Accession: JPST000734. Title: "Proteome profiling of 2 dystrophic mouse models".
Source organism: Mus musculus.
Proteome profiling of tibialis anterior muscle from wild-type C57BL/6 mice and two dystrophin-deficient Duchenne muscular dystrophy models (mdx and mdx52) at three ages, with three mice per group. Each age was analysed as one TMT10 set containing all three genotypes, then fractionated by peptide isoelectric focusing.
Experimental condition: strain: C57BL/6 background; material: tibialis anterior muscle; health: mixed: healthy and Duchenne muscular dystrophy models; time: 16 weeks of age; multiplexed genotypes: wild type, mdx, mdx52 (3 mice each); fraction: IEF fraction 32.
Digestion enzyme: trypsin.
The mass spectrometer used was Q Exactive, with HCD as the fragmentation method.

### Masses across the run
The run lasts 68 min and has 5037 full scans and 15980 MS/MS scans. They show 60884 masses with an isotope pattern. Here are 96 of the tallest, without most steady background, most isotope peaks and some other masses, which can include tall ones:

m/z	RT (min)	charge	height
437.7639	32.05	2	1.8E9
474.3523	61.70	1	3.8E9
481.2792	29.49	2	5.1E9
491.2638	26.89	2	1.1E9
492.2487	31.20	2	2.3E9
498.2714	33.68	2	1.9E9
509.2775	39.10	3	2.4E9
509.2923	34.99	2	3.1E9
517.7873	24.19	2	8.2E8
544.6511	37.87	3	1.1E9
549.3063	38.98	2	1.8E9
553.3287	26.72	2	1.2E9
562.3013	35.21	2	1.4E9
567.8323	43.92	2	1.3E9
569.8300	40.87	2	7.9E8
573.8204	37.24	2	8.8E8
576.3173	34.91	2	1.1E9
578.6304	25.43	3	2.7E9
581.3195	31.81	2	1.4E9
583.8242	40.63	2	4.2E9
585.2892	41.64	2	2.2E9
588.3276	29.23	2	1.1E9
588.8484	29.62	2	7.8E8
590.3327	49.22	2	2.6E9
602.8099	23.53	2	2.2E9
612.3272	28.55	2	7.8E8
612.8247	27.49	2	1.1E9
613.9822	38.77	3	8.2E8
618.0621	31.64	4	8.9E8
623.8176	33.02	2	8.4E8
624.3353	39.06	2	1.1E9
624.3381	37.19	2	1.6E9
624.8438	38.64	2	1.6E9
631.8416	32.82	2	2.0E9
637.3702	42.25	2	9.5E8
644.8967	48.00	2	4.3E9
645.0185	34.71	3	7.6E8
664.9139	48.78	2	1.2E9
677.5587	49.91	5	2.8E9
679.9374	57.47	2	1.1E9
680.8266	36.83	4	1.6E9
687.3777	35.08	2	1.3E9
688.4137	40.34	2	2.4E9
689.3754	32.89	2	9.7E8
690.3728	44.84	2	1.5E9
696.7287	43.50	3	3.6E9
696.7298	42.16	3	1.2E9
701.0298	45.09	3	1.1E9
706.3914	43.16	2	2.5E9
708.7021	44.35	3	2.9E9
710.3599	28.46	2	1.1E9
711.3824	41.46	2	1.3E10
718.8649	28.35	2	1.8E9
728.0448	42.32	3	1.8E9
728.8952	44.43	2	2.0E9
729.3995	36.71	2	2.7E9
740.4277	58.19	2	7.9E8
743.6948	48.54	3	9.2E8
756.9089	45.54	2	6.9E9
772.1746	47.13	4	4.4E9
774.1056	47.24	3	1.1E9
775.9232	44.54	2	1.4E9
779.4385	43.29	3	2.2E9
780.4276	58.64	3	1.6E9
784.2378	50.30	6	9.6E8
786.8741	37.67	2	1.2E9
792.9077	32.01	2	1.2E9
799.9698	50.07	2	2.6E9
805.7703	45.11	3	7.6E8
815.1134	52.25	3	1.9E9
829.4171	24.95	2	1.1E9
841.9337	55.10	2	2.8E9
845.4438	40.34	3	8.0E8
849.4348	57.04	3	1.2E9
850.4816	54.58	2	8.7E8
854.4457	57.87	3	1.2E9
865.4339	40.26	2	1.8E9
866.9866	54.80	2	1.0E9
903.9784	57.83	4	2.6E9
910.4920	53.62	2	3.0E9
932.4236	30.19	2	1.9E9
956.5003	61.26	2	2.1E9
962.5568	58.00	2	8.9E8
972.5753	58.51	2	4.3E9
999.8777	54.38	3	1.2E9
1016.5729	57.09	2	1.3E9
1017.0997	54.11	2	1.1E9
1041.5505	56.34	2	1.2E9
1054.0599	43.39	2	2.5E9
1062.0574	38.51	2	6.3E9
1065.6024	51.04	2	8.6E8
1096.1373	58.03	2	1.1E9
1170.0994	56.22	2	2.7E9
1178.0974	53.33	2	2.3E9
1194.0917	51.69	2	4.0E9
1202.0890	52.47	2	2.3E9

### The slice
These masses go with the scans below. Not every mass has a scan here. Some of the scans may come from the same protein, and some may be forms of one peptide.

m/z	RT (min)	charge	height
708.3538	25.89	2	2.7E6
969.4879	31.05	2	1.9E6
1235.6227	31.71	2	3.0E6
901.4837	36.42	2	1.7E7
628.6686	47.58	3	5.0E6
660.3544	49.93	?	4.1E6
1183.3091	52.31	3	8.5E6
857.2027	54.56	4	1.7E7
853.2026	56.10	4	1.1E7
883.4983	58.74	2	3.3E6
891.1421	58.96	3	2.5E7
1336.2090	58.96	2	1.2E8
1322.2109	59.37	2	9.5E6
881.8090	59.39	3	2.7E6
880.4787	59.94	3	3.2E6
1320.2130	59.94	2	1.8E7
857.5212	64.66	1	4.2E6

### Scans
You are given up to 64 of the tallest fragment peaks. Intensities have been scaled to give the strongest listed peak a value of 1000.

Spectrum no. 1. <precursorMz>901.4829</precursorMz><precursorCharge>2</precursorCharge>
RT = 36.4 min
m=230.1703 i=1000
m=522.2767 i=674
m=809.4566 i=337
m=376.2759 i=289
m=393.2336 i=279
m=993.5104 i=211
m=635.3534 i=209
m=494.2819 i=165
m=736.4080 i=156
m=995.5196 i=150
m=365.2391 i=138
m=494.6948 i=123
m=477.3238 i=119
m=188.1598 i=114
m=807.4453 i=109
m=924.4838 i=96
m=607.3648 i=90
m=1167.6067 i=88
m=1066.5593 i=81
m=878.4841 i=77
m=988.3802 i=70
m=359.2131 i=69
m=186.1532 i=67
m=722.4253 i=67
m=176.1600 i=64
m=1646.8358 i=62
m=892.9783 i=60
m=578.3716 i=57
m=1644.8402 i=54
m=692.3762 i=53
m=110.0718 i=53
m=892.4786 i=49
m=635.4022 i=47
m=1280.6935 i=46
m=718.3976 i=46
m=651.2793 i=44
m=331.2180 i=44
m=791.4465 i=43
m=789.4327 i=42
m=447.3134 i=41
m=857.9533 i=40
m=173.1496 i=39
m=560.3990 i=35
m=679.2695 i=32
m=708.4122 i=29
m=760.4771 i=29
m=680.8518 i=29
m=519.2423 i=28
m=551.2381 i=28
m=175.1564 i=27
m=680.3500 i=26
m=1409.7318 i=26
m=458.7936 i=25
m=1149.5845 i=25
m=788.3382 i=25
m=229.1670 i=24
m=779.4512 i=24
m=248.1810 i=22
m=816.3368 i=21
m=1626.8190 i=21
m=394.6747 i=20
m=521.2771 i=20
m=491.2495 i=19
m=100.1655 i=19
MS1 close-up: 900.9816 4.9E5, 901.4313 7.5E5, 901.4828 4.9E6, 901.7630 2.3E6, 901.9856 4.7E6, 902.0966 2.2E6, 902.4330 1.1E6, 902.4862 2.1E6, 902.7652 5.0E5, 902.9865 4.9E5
Candidate sequences:
* [TMT6plex]-YEITAAN[Deamidated]SSGTTK[TMT6plex], confident, 99%
Protein: Titin (Ttn, A2ASS6)
Annotation:
230.1703 → tag ion
365.2391 → a1
376.2759 → y1
393.2336 → b1
477.3238 → y2
494.2819 → a2
522.2767 → b2
578.3716 → y3
607.3648 → a3
708.4122 → a4
718.3976 → b4-18
722.4253 → y5
736.4080 → b4
779.4512 → a5
789.4327 → b5-18
791.4465 → y6-18
807.4453 → b5
809.4566 → y6
878.4841 → b6
892.4786 → p-18(2+)
892.9783 → p-17(2+)
924.4838 → y7
993.5104 → b7
995.5196 → y8
1066.5593 → y9
1167.6067 → y10
1280.6935 → y11
1409.7318 → y12

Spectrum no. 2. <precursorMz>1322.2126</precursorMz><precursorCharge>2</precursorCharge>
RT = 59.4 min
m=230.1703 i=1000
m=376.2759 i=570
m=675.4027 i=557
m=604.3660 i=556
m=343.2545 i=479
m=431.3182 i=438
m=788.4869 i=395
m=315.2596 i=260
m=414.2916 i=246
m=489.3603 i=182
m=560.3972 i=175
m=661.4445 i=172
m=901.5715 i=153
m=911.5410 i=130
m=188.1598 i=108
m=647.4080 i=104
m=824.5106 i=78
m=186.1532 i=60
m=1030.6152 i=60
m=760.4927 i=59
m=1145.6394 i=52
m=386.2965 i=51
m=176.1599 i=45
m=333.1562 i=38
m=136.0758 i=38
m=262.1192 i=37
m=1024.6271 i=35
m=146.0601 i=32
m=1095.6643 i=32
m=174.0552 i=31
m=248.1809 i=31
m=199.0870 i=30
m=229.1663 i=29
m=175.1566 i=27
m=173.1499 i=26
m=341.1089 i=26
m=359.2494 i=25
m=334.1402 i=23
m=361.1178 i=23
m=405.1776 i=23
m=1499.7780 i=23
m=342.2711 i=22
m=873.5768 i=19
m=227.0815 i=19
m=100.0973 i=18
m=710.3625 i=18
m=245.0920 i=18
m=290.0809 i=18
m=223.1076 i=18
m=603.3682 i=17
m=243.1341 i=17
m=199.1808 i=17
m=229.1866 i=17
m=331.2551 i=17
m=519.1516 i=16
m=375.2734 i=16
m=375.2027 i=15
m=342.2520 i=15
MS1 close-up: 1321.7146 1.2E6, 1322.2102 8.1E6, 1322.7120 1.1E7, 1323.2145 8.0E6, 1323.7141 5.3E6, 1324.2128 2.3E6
Candidate sequences:
* [TMT6plex]-LAW[Trp->Kynurenin]ALIEDNC[Carbamidomethyl]EALSYTAIK[TMT6plex], probable, 90%
Protein: Titin (Ttn, A2ASS6)
Annotation:
136.0758 → Y immonium
230.1703 → tag ion
243.1341 → internal IE
262.1192 → internal AW[Trp->Kynurenin]
290.0809 → internal C[Carbamidomethyl]E
315.2596 → a1
333.1562 → internal AW[Trp->Kynurenin]A
343.2545 → b1
359.2494 → y1-17
361.1178 → internal C[Carbamidomethyl]EA
375.2027 → internal W[Trp->Kynurenin]AL
376.2759 → y1
386.2965 → a2
414.2916 → b2
489.3603 → y2
519.1516 → internal EDNC[Carbamidomethyl]
560.3972 → y3
604.3660 → b3
647.4080 → a4
661.4445 → y4
675.4027 → b4
760.4927 → a5
788.4869 → b5
824.5106 → y5
873.5768 → a6
901.5715 → b6
911.5410 → y6
1024.6271 → y7
1030.6152 → b7
1095.6643 → y8
1145.6394 → b8

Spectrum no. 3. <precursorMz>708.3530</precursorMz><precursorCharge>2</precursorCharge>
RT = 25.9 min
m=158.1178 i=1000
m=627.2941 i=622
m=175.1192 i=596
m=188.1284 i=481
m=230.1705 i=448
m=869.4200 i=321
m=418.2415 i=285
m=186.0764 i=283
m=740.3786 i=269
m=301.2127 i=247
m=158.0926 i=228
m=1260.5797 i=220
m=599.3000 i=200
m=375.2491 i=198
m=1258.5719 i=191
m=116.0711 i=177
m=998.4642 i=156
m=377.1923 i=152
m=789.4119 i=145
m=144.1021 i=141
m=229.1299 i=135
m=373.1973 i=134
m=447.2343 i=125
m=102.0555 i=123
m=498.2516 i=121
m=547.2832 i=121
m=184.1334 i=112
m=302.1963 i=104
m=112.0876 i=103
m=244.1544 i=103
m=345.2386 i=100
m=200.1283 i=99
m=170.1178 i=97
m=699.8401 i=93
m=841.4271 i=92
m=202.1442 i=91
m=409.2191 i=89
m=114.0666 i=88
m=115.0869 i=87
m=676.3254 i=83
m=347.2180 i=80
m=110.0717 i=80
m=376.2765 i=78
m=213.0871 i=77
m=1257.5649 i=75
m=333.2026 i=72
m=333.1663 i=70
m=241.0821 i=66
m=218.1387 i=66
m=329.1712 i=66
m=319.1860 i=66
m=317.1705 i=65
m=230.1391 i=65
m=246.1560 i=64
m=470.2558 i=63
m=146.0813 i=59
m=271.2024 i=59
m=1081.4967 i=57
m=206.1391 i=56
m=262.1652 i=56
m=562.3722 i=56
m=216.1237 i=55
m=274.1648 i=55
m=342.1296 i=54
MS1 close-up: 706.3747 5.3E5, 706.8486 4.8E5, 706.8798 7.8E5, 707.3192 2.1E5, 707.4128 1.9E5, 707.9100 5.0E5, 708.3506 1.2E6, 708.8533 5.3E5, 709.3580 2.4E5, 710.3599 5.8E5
Candidate sequences:
* [TMT6plex]-D[Dehydrated]GNELEETAAR, probable, 85%
* other, unlikely, 15%
Protein: Titin (Ttn, A2ASS6)
Annotation:
102.0555 → E immonium
112.0876 → R-17 immonium
158.0926 → y1-17
175.1192 → y1
229.1299 → y2-17
230.1705 → tag ion
246.1560 → y2
418.2415 → y4
470.2558 → a3
498.2516 → b3
547.2832 → y5
599.3000 → a4
627.2941 → b4
676.3254 → y6
699.8401 → p-17(2+)
740.3786 → b5
789.4119 → y7
841.4271 → a6
869.4200 → b6
998.4642 → b7
1081.4967 → b8-18

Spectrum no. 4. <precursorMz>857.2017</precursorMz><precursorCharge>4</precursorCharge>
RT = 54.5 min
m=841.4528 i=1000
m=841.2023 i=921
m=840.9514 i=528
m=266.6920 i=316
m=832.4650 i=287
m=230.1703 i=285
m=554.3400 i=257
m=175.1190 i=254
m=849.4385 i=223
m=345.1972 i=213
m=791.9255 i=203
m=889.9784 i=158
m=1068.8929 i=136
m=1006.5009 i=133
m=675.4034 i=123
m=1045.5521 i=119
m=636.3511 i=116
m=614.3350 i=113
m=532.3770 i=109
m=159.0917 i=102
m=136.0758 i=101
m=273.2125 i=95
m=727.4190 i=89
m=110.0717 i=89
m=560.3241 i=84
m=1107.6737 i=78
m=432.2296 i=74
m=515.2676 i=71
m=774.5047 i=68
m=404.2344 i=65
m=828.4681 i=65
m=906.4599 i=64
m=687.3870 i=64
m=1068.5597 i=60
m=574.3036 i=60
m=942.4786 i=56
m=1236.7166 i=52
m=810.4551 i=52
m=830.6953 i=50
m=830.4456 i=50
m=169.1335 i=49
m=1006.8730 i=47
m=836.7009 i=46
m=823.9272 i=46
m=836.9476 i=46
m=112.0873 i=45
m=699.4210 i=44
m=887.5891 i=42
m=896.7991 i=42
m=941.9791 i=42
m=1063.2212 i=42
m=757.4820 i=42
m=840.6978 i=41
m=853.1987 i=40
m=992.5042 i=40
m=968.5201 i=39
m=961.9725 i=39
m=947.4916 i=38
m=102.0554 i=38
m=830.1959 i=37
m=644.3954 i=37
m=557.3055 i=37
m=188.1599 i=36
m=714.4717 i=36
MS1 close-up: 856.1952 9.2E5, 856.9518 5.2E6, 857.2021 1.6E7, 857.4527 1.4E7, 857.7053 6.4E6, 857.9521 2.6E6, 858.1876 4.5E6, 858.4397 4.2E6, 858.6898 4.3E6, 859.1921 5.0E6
Candidate sequences:
* [TMT6plex]-DSM[Oxidation]VLTWTRPVDDGGAEIEGYILEK[TMT6plex]R selected as M+1, probable, 85%
* [TMT6plex]-DSMVLTW[Oxidation]TRPVDDGGAEIEGYILEK[TMT6plex]R selected as M+1, unlikely, 10%
The fragments leave the site open.
Protein: Titin (Ttn, A2ASS6)
Annotation under the best match:
102.0554 → E immonium
112.0873 → R-17 immonium
136.0758 → Y immonium
159.0917 → W immonium
175.1190 → y1
230.1703 → tag ion
266.6920 → y2(2+)
345.1972 → b1
404.2344 → a2
432.2296 → b2
515.2676 → b3-64
532.3770 → y2
554.3400 → y7(2+)
614.3350 → b4-64
644.3954 → y3-17
675.4034 → y9(2+)
727.4190 → b5-64
757.4820 → y4-17
774.5047 → y4
823.9272 → b12(2+)
828.4681 → b6-64
832.4650 → y13(2+)
840.9514 → p-64(4+)
841.2023 → p-64(4+) isotope
841.4528 → p-64(4+) 2nd isotope
887.5891 → y5
889.9784 → y14(2+)
947.4916 → y15(2+)
1045.5521 → y17(2+)
1107.6737 → y7
1236.7166 → y8

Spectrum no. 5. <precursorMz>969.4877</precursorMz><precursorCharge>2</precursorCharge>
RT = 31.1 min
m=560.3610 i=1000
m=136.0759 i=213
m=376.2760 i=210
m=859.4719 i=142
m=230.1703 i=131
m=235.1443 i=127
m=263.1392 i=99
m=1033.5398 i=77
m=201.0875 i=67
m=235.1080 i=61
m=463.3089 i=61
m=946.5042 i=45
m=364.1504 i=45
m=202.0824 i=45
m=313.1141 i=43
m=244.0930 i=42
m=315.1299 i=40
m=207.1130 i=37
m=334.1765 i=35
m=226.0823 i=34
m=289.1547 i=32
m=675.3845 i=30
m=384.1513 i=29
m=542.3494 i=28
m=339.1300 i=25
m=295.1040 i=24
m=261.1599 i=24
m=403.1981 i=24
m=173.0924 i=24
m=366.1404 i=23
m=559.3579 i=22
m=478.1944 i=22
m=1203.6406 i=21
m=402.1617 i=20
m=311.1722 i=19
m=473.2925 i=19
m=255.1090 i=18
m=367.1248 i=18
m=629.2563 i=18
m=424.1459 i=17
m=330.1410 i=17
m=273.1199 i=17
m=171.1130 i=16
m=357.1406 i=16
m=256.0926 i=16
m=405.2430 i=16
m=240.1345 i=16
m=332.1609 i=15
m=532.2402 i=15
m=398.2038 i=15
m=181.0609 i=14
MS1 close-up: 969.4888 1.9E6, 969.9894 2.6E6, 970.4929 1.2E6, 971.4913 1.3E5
Candidate sequences:
* VYAENSAGLSSPSDPSK[TMT6plex], confident, 99%
Protein: Titin (Ttn, A2ASS6)
Annotation:
136.0759 → Y immonium
171.1130 → internal GL
173.0924 → internal AE-28
201.0875 → internal AE
202.0824 → internal NS
207.1130 → internal YA-28
226.0823 → internal EN-18
230.1703 → tag ion
235.1080 → internal YA
235.1443 → a2
244.0930 → internal EN
255.1090 → internal NSA-18
263.1392 → b2
273.1199 → internal NSA
315.1299 → internal AEN
330.1410 → internal NSAG
334.1765 → b3
364.1504 → internal YAE
376.2760 → y1
402.1617 → internal AENS
463.3089 → y2
478.1944 → internal YAEN
542.3494 → y3-18
560.3610 → y3
675.3845 → y4
859.4719 → y6
946.5042 → y7
1033.5398 → y8
1203.6406 → y10

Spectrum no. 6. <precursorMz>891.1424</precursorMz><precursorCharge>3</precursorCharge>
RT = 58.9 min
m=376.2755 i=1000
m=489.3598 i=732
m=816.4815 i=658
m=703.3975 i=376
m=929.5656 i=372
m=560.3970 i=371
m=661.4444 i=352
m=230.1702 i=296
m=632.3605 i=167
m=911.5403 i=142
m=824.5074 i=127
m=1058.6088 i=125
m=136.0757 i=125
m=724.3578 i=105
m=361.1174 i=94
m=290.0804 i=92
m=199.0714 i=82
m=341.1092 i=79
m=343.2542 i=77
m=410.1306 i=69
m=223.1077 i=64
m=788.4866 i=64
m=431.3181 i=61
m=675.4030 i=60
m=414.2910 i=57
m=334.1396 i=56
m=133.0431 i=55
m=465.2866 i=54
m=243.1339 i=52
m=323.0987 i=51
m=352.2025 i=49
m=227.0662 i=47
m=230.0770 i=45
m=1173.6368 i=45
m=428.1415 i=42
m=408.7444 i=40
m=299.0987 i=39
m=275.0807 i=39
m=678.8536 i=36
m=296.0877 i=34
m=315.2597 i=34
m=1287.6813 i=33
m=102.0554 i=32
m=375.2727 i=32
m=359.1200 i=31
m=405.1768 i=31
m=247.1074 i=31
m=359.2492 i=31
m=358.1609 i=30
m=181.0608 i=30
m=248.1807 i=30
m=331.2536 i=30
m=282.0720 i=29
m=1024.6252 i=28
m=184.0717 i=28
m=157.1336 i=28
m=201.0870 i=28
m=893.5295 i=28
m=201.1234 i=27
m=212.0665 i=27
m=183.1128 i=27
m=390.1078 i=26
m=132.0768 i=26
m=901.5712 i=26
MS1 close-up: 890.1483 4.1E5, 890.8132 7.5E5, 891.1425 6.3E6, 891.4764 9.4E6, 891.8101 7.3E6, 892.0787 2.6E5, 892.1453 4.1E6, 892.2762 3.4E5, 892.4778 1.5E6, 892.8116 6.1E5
Relative to scan 2, the neutral mass is about 27.99 Da heavier. Shared peaks include that scan's b2, y1, y2, y3, y4, y5, y6 and y7. Shifted by that mass: scan 2's b3 to 632.3605, b4 to 703.3975, b5 to 816.4815, b6 to 929.5656, b7 to 1058.6088.
Candidate sequences:
* [TMT6plex]-LAW[Dioxidation]ALIEDNC[Carbamidomethyl]EALSYTAIK[TMT6plex], probable, 90%
Protein: Titin (Ttn, A2ASS6)
Annotation:
102.0554 → E immonium
133.0431 → C(cam) immonium
136.0757 → Y immonium
183.1128 → internal LS-18
201.0870 → internal EA
201.1234 → internal LS
230.0770 → internal DN
230.1702 → tag ion
243.1339 → internal IE
275.0807 → internal NC[Carbamidomethyl]
290.0804 → internal C[Carbamidomethyl]E
315.2597 → a1
341.1092 → internal EDN-18
343.2542 → b1
358.1609 → internal IED
359.1200 → internal EDN
359.2492 → y1-17
361.1174 → internal C[Carbamidomethyl]EA
376.2755 → y1
390.1078 → internal DNC[Carbamidomethyl]
414.2910 → b2
489.3598 → y2
560.3970 → y3
632.3605 → b3
661.4444 → y4
675.4030 → a4
703.3975 → b4
788.4866 → a5
816.4815 → b5
824.5074 → y5
893.5295 → y6-18
901.5712 → a6
911.5403 → y6
929.5656 → b6
1024.6252 → y7
1058.6088 → b7
1173.6368 → b8
1287.6813 → b9

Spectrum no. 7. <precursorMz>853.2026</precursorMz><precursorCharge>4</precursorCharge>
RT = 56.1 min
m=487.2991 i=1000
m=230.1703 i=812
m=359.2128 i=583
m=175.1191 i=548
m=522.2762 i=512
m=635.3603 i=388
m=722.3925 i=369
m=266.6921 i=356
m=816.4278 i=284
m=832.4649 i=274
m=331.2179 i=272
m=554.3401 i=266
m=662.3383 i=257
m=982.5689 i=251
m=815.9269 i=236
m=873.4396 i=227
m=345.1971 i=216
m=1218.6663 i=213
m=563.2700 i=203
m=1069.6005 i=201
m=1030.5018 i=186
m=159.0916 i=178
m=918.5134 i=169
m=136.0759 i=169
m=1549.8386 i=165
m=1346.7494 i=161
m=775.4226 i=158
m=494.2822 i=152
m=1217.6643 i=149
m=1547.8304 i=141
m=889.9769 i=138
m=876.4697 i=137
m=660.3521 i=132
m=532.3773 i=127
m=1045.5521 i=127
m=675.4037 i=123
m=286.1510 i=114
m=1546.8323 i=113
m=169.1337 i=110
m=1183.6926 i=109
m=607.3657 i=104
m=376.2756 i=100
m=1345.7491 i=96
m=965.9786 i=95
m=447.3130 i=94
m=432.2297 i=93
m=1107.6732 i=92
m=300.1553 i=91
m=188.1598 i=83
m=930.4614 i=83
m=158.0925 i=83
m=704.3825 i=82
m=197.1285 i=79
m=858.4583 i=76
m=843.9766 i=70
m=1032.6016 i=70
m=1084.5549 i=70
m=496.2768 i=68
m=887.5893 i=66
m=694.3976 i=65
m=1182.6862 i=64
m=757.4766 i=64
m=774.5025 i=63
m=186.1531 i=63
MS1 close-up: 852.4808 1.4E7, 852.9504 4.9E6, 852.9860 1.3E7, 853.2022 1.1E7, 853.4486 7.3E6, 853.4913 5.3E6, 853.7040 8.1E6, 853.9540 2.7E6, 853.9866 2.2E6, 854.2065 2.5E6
Candidate sequences:
* [TMT6plex]-DSMVLTWTRPVDDGGAEIEGYILEK[TMT6plex]R selected as M+1, confident, 99%
Protein: Titin (Ttn, A2ASS6)
Annotation:
136.0759 → Y immonium
158.0925 → y1-17
159.0916 → W immonium
169.1337 → internal PV-28
175.1191 → y1
197.1285 → internal PV
230.1703 → tag ion
266.6921 → y2(2+)
300.1553 → internal IEG
345.1971 → b1
432.2297 → b2
532.3773 → y2
554.3401 → y7(2+)
563.2700 → b3
660.3521 → b9(2+)
662.3383 → b4
675.4037 → y9(2+)
757.4766 → y4-17
774.5025 → y4
775.4226 → b5
815.9269 → b12(2+)
816.4278 → b12(2+) isotope
832.4649 → y13(2+)
858.4583 → b6-18
873.4396 → b13(2+)
876.4697 → b6
887.5893 → y5
889.9769 → y14(2+)
930.4614 → b15(2+)
965.9786 → b16(2+)
1030.5018 → b17(2+)
1045.5521 → y17(2+)
1107.6732 → y7

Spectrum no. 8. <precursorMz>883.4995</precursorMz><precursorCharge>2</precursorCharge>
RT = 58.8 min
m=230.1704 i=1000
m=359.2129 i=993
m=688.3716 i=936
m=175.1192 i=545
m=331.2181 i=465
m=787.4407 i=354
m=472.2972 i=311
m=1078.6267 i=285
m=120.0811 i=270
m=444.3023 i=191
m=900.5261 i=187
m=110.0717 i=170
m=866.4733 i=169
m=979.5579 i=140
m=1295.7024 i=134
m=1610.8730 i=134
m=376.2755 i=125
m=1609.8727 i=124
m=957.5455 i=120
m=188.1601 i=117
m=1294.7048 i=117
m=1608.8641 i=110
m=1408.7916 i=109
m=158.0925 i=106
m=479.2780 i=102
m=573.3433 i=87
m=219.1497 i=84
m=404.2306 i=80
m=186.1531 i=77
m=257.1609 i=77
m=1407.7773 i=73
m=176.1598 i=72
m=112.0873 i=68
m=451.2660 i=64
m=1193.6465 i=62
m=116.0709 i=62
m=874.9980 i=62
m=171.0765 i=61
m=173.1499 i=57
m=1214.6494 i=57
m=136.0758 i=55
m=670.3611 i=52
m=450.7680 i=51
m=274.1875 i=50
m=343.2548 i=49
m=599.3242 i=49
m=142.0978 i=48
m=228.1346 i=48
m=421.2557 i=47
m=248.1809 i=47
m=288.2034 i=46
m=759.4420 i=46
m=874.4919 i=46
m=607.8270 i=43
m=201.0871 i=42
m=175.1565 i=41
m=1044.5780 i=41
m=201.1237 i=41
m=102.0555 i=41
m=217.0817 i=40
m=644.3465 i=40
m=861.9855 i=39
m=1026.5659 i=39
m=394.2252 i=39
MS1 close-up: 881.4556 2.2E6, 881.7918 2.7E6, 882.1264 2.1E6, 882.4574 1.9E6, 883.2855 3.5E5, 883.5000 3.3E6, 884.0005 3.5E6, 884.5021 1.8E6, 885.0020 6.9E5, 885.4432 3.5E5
Candidate sequences:
* [TMT6plex]-EITDVLGSTSLFVR, confident, 99%
Protein: Titin (Ttn, A2ASS6)
Annotation:
102.0555 → E immonium
112.0873 → R-17 immonium
120.0811 → F immonium
158.0925 → y1-17
175.1192 → y1
201.1237 → internal SL
217.0817 → internal TD
230.1704 → tag ion
257.1609 → y2-17
274.1875 → y2
331.2181 → a1
359.2129 → b1
404.2306 → y3-17
421.2557 → y3
444.3023 → a2
472.2972 → b2
573.3433 → b3
670.3611 → b4-18
688.3716 → b4
759.4420 → a5
787.4407 → b5
866.4733 → y8
874.4919 → p-18(2+)
874.9980 → p-18(2+) isotope
900.5261 → b6
957.5455 → b7
979.5579 → y9
1026.5659 → b8-18
1044.5780 → b8
1078.6267 → y10
1193.6465 → y11
1214.6494 → b10-18
1294.7048 → y12
1295.7024 → y12 isotope
1407.7773 → y13
1408.7916 → y13 isotope

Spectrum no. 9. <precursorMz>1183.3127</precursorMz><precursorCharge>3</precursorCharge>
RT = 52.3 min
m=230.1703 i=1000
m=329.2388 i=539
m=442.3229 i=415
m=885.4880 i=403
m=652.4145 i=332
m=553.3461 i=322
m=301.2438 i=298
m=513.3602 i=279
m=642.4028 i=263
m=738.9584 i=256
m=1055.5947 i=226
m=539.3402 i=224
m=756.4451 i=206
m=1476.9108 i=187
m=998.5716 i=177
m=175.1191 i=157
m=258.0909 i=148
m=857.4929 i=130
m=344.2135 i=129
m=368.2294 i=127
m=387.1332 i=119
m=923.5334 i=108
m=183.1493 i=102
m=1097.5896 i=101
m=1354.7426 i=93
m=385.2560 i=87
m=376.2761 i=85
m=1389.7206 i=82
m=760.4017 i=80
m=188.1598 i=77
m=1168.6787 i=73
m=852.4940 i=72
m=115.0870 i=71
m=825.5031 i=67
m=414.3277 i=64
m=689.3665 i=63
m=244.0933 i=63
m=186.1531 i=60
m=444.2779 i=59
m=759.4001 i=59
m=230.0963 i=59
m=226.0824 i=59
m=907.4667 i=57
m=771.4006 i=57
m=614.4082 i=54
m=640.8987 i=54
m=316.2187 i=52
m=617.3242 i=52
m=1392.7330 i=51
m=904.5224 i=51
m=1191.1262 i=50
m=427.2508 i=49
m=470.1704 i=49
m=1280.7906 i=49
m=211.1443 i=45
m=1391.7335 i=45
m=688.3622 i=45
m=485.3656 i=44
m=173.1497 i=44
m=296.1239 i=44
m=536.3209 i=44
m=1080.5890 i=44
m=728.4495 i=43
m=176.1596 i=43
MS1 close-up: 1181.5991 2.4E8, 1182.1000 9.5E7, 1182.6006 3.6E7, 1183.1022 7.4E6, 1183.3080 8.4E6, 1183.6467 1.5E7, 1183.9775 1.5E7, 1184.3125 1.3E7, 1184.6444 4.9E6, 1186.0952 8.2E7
Candidate sequences:
* [TMT6plex]-VLAENEIGIGEPC[Carbamidomethyl]ETTEPVK[TMT6plex]AAEVPAPIR, confident, 99%
Protein: Titin (Ttn, A2ASS6)
Annotation:
175.1191 → y1
183.1493 → internal PI-28
211.1443 → internal PI
226.0824 → internal EN-18
230.0963 → internal PC[Carbamidomethyl]-28
230.1703 → tag ion
244.0933 → internal EN
258.0909 → internal PC[Carbamidomethyl]
301.2438 → a1
329.2388 → b1
368.2294 → y3-17
385.2560 → y3
387.1332 → internal EPC[Carbamidomethyl]
414.3277 → a2
442.3229 → b2
485.3656 → a3
513.3602 → b3
536.3209 → y5-17
553.3461 → y5
614.4082 → a4
640.8987 → y10(2+)
642.4028 → b4
652.4145 → y6
728.4495 → a5
738.9584 → y12(2+)
756.4451 → b5
825.5031 → internal PVK[TMT6plex]AAE
852.4940 → y8
857.4929 → a6
885.4880 → b6
904.5224 → y15(2+)
923.5334 → y9
998.5716 → b7
1055.5947 → b8
1097.5896 → y18(2+)
1168.6787 → b9
1280.7906 → y10
1354.7426 → b11
1476.9108 → y12

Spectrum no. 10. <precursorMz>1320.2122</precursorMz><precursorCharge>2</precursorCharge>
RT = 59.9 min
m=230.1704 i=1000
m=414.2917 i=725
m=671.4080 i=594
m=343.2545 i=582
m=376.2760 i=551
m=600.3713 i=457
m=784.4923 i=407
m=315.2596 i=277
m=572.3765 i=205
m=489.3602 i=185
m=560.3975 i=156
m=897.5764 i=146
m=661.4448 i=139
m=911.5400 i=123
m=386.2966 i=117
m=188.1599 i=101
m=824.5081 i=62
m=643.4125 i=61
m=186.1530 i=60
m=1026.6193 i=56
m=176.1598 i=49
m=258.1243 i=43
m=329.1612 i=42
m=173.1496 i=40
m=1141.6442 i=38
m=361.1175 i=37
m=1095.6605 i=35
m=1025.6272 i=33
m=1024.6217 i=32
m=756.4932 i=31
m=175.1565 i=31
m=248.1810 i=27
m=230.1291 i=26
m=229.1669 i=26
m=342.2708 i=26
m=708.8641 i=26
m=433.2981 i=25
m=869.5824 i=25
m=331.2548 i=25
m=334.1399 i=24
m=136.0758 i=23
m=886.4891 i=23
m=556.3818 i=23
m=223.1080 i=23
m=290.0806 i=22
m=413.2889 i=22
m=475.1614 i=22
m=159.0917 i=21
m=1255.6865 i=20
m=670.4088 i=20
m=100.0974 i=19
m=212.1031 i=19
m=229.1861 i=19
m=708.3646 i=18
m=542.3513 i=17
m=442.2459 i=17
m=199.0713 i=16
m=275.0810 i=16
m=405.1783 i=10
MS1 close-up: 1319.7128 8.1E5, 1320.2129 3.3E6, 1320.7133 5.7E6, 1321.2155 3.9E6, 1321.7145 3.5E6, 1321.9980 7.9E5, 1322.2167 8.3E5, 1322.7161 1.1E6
Against scan 2, this peptide measures about 4.00 Da lighter. Shared peaks include that scan's y1, y2, y3, y4, y5, y6, y7 and y8. Moved by the same mass: that scan's b3 to 600.3713, b4 to 671.4080, b5 to 784.4923, b6 to 897.5764, b7 to 1026.6193.
Candidate sequences:
* [TMT6plex]-LAWALIEDNC[Carbamidomethyl]EALSYTAIK[TMT6plex], confident, 99%
Protein: Titin (Ttn, A2ASS6)
Annotation:
136.0758 → Y immonium
159.0917 → W immonium
230.1291 → internal AW-28
230.1704 → tag ion
258.1243 → internal AW
275.0810 → internal NC[Carbamidomethyl]
290.0806 → internal C[Carbamidomethyl]E
315.2596 → a1
329.1612 → internal AWA
343.2545 → b1
361.1175 → internal C[Carbamidomethyl]EA
376.2760 → y1
386.2966 → a2
414.2917 → b2
442.2459 → internal AWAL
475.1614 → internal NC[Carbamidomethyl]EA
489.3602 → y2
560.3975 → y3
572.3765 → a3
600.3713 → b3
643.4125 → a4
661.4448 → y4
671.4080 → b4
756.4932 → a5
784.4923 → b5
824.5081 → y5
869.5824 → a6
897.5764 → b6
911.5400 → y6
1024.6217 → y7
1025.6272 → y7 isotope
1026.6193 → b7
1095.6605 → y8
1141.6442 → b8
1255.6865 → b9

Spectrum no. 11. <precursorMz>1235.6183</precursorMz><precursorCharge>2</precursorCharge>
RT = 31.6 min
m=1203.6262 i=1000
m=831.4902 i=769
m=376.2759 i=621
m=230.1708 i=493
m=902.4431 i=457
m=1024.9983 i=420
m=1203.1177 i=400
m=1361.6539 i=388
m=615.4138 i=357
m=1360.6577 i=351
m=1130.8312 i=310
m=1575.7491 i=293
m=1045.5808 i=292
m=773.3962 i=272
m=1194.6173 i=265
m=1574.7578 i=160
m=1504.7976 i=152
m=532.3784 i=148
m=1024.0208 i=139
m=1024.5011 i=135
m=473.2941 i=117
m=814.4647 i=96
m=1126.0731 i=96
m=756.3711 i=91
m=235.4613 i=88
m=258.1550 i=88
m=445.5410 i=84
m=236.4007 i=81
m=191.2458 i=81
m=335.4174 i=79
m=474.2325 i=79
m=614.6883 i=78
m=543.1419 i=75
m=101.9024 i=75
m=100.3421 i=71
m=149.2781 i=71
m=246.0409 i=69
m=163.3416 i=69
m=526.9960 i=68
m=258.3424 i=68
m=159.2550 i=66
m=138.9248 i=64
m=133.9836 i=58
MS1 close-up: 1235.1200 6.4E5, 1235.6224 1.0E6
Candidate sequences:
* [TMT6plex]-EREEEPVFDVDSEM[Oxidation]RK[TMT6plex] selected as M+1, likely, 75%
* other, unlikely, 25%
Protein: Titin (Ttn, A2ASS6), if the peptide is right
Annotation:
230.1708 → tag ion
376.2759 → y1
532.3784 → y2
615.4138 → y3-64
756.3711 → b4-17
773.3962 → b4
831.4902 → y5-64
902.4431 → b5
1045.5808 → y7-64
1203.1177 → p-64(2+)
1203.6262 → p-64(2+) isotope
1360.6577 → b9
1361.6539 → b9 isotope
1574.7578 → b11
1575.7491 → b11 isotope

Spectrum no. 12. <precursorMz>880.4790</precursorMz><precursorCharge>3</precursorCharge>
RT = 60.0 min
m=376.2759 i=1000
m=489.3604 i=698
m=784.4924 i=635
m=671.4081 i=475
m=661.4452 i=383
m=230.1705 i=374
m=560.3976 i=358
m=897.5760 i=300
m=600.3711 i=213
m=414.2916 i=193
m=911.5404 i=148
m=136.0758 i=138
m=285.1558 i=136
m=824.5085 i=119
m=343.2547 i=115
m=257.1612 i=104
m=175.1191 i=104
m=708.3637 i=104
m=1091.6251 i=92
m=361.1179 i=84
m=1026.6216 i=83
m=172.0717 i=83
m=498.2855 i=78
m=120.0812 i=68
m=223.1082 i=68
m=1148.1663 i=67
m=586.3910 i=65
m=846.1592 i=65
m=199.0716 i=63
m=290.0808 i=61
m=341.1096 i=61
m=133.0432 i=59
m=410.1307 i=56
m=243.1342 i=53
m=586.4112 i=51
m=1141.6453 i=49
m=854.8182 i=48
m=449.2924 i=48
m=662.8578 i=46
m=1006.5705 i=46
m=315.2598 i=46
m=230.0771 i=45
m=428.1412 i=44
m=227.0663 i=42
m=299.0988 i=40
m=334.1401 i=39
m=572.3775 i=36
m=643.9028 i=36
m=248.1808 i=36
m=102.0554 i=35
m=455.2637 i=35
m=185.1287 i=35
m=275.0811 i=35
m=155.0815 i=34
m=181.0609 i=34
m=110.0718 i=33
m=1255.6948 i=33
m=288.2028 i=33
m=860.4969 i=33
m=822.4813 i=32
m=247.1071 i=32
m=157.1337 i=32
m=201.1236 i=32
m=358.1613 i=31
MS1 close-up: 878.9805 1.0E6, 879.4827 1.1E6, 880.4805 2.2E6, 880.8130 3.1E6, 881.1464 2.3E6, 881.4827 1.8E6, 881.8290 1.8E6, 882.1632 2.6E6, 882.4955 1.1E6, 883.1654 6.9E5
The same neutral mass as scan 10, at another charge and at about the same time. Recurring here: that scan's b8, b9, y1, y2, y3, y4, y5 and y6.
Candidate sequences:
* [TMT6plex]-LAWALIEDNC[Carbamidomethyl]EALSYTAIK[TMT6plex], confident, 99%
Protein: Titin (Ttn, A2ASS6)
Annotation:
102.0554 → E immonium
133.0432 → C(cam) immonium
136.0758 → Y immonium
157.1337 → internal AL-28
185.1287 → internal AL
201.1236 → internal LS
230.0771 → internal DN
230.1705 → tag ion
243.1342 → internal IE
275.0811 → internal NC[Carbamidomethyl]
290.0808 → internal C[Carbamidomethyl]E
315.2598 → a1
343.2547 → b1
358.1613 → internal IED
361.1179 → internal C[Carbamidomethyl]EA
376.2759 → y1
414.2916 → b2
489.3604 → y2
560.3976 → y3
572.3775 → a3
600.3711 → b3
661.4452 → y4
671.4081 → b4
784.4924 → b5
824.5085 → y5
897.5760 → b6
911.5404 → y6
1026.6216 → b7
1141.6453 → b8
1255.6948 → b9

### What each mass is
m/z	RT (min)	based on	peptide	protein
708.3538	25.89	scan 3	[TMT6plex]-D[Dehydrated]GNELEETAAR	Ttn
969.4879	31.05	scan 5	VYAENSAGLSSPSDPSK[TMT6plex]	Ttn
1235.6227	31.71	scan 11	[TMT6plex]-EREEEPVFDVDSEM[Oxidation]RK[TMT6plex] selected as M+1 (uncertain)	Ttn, if the peptide is right
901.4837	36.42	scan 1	[TMT6plex]-YEITAAN[Deamidated]SSGTTK[TMT6plex]	Ttn
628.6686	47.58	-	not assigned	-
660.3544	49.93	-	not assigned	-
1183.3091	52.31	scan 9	[TMT6plex]-VLAENEIGIGEPC[Carbamidomethyl]ETTEPVK[TMT6plex]AAEVPAPIR	Ttn
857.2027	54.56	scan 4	[TMT6plex]-DSM[Oxidation]VLTWTRPVDDGGAEIEGYILEK[TMT6plex]R selected as M+1 (site uncertain)	Ttn
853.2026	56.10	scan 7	[TMT6plex]-DSMVLTWTRPVDDGGAEIEGYILEK[TMT6plex]R selected as M+1	Ttn
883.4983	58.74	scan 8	[TMT6plex]-EITDVLGSTSLFVR	Ttn
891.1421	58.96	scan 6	[TMT6plex]-LAW[Dioxidation]ALIEDNC[Carbamidomethyl]EALSYTAIK[TMT6plex]	Ttn
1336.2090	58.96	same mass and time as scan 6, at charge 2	[TMT6plex]-LAW[Dioxidation]ALIEDNC[Carbamidomethyl]EALSYTAIK[TMT6plex]	Ttn
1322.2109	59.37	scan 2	[TMT6plex]-LAW[Trp->Kynurenin]ALIEDNC[Carbamidomethyl]EALSYTAIK[TMT6plex]	Ttn
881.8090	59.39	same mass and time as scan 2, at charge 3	[TMT6plex]-LAW[Trp->Kynurenin]ALIEDNC[Carbamidomethyl]EALSYTAIK[TMT6plex]	Ttn
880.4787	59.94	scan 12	[TMT6plex]-LAWALIEDNC[Carbamidomethyl]EALSYTAIK[TMT6plex]	Ttn
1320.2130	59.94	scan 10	[TMT6plex]-LAWALIEDNC[Carbamidomethyl]EALSYTAIK[TMT6plex]	Ttn
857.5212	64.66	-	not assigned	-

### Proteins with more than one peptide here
- Scans 1, 2, 3, 4, 5, 6, 7, 8, 9, 10 and 12: 7 peptides of Titin (Ttn, A2ASS6). These scans cover residues 26533-26543, 26705-26730, 28336-28348, 29228-29256, 29620-29636, 29795-29808 and 29886-29904 of its 35213 residues. Scan 11 may belong here too.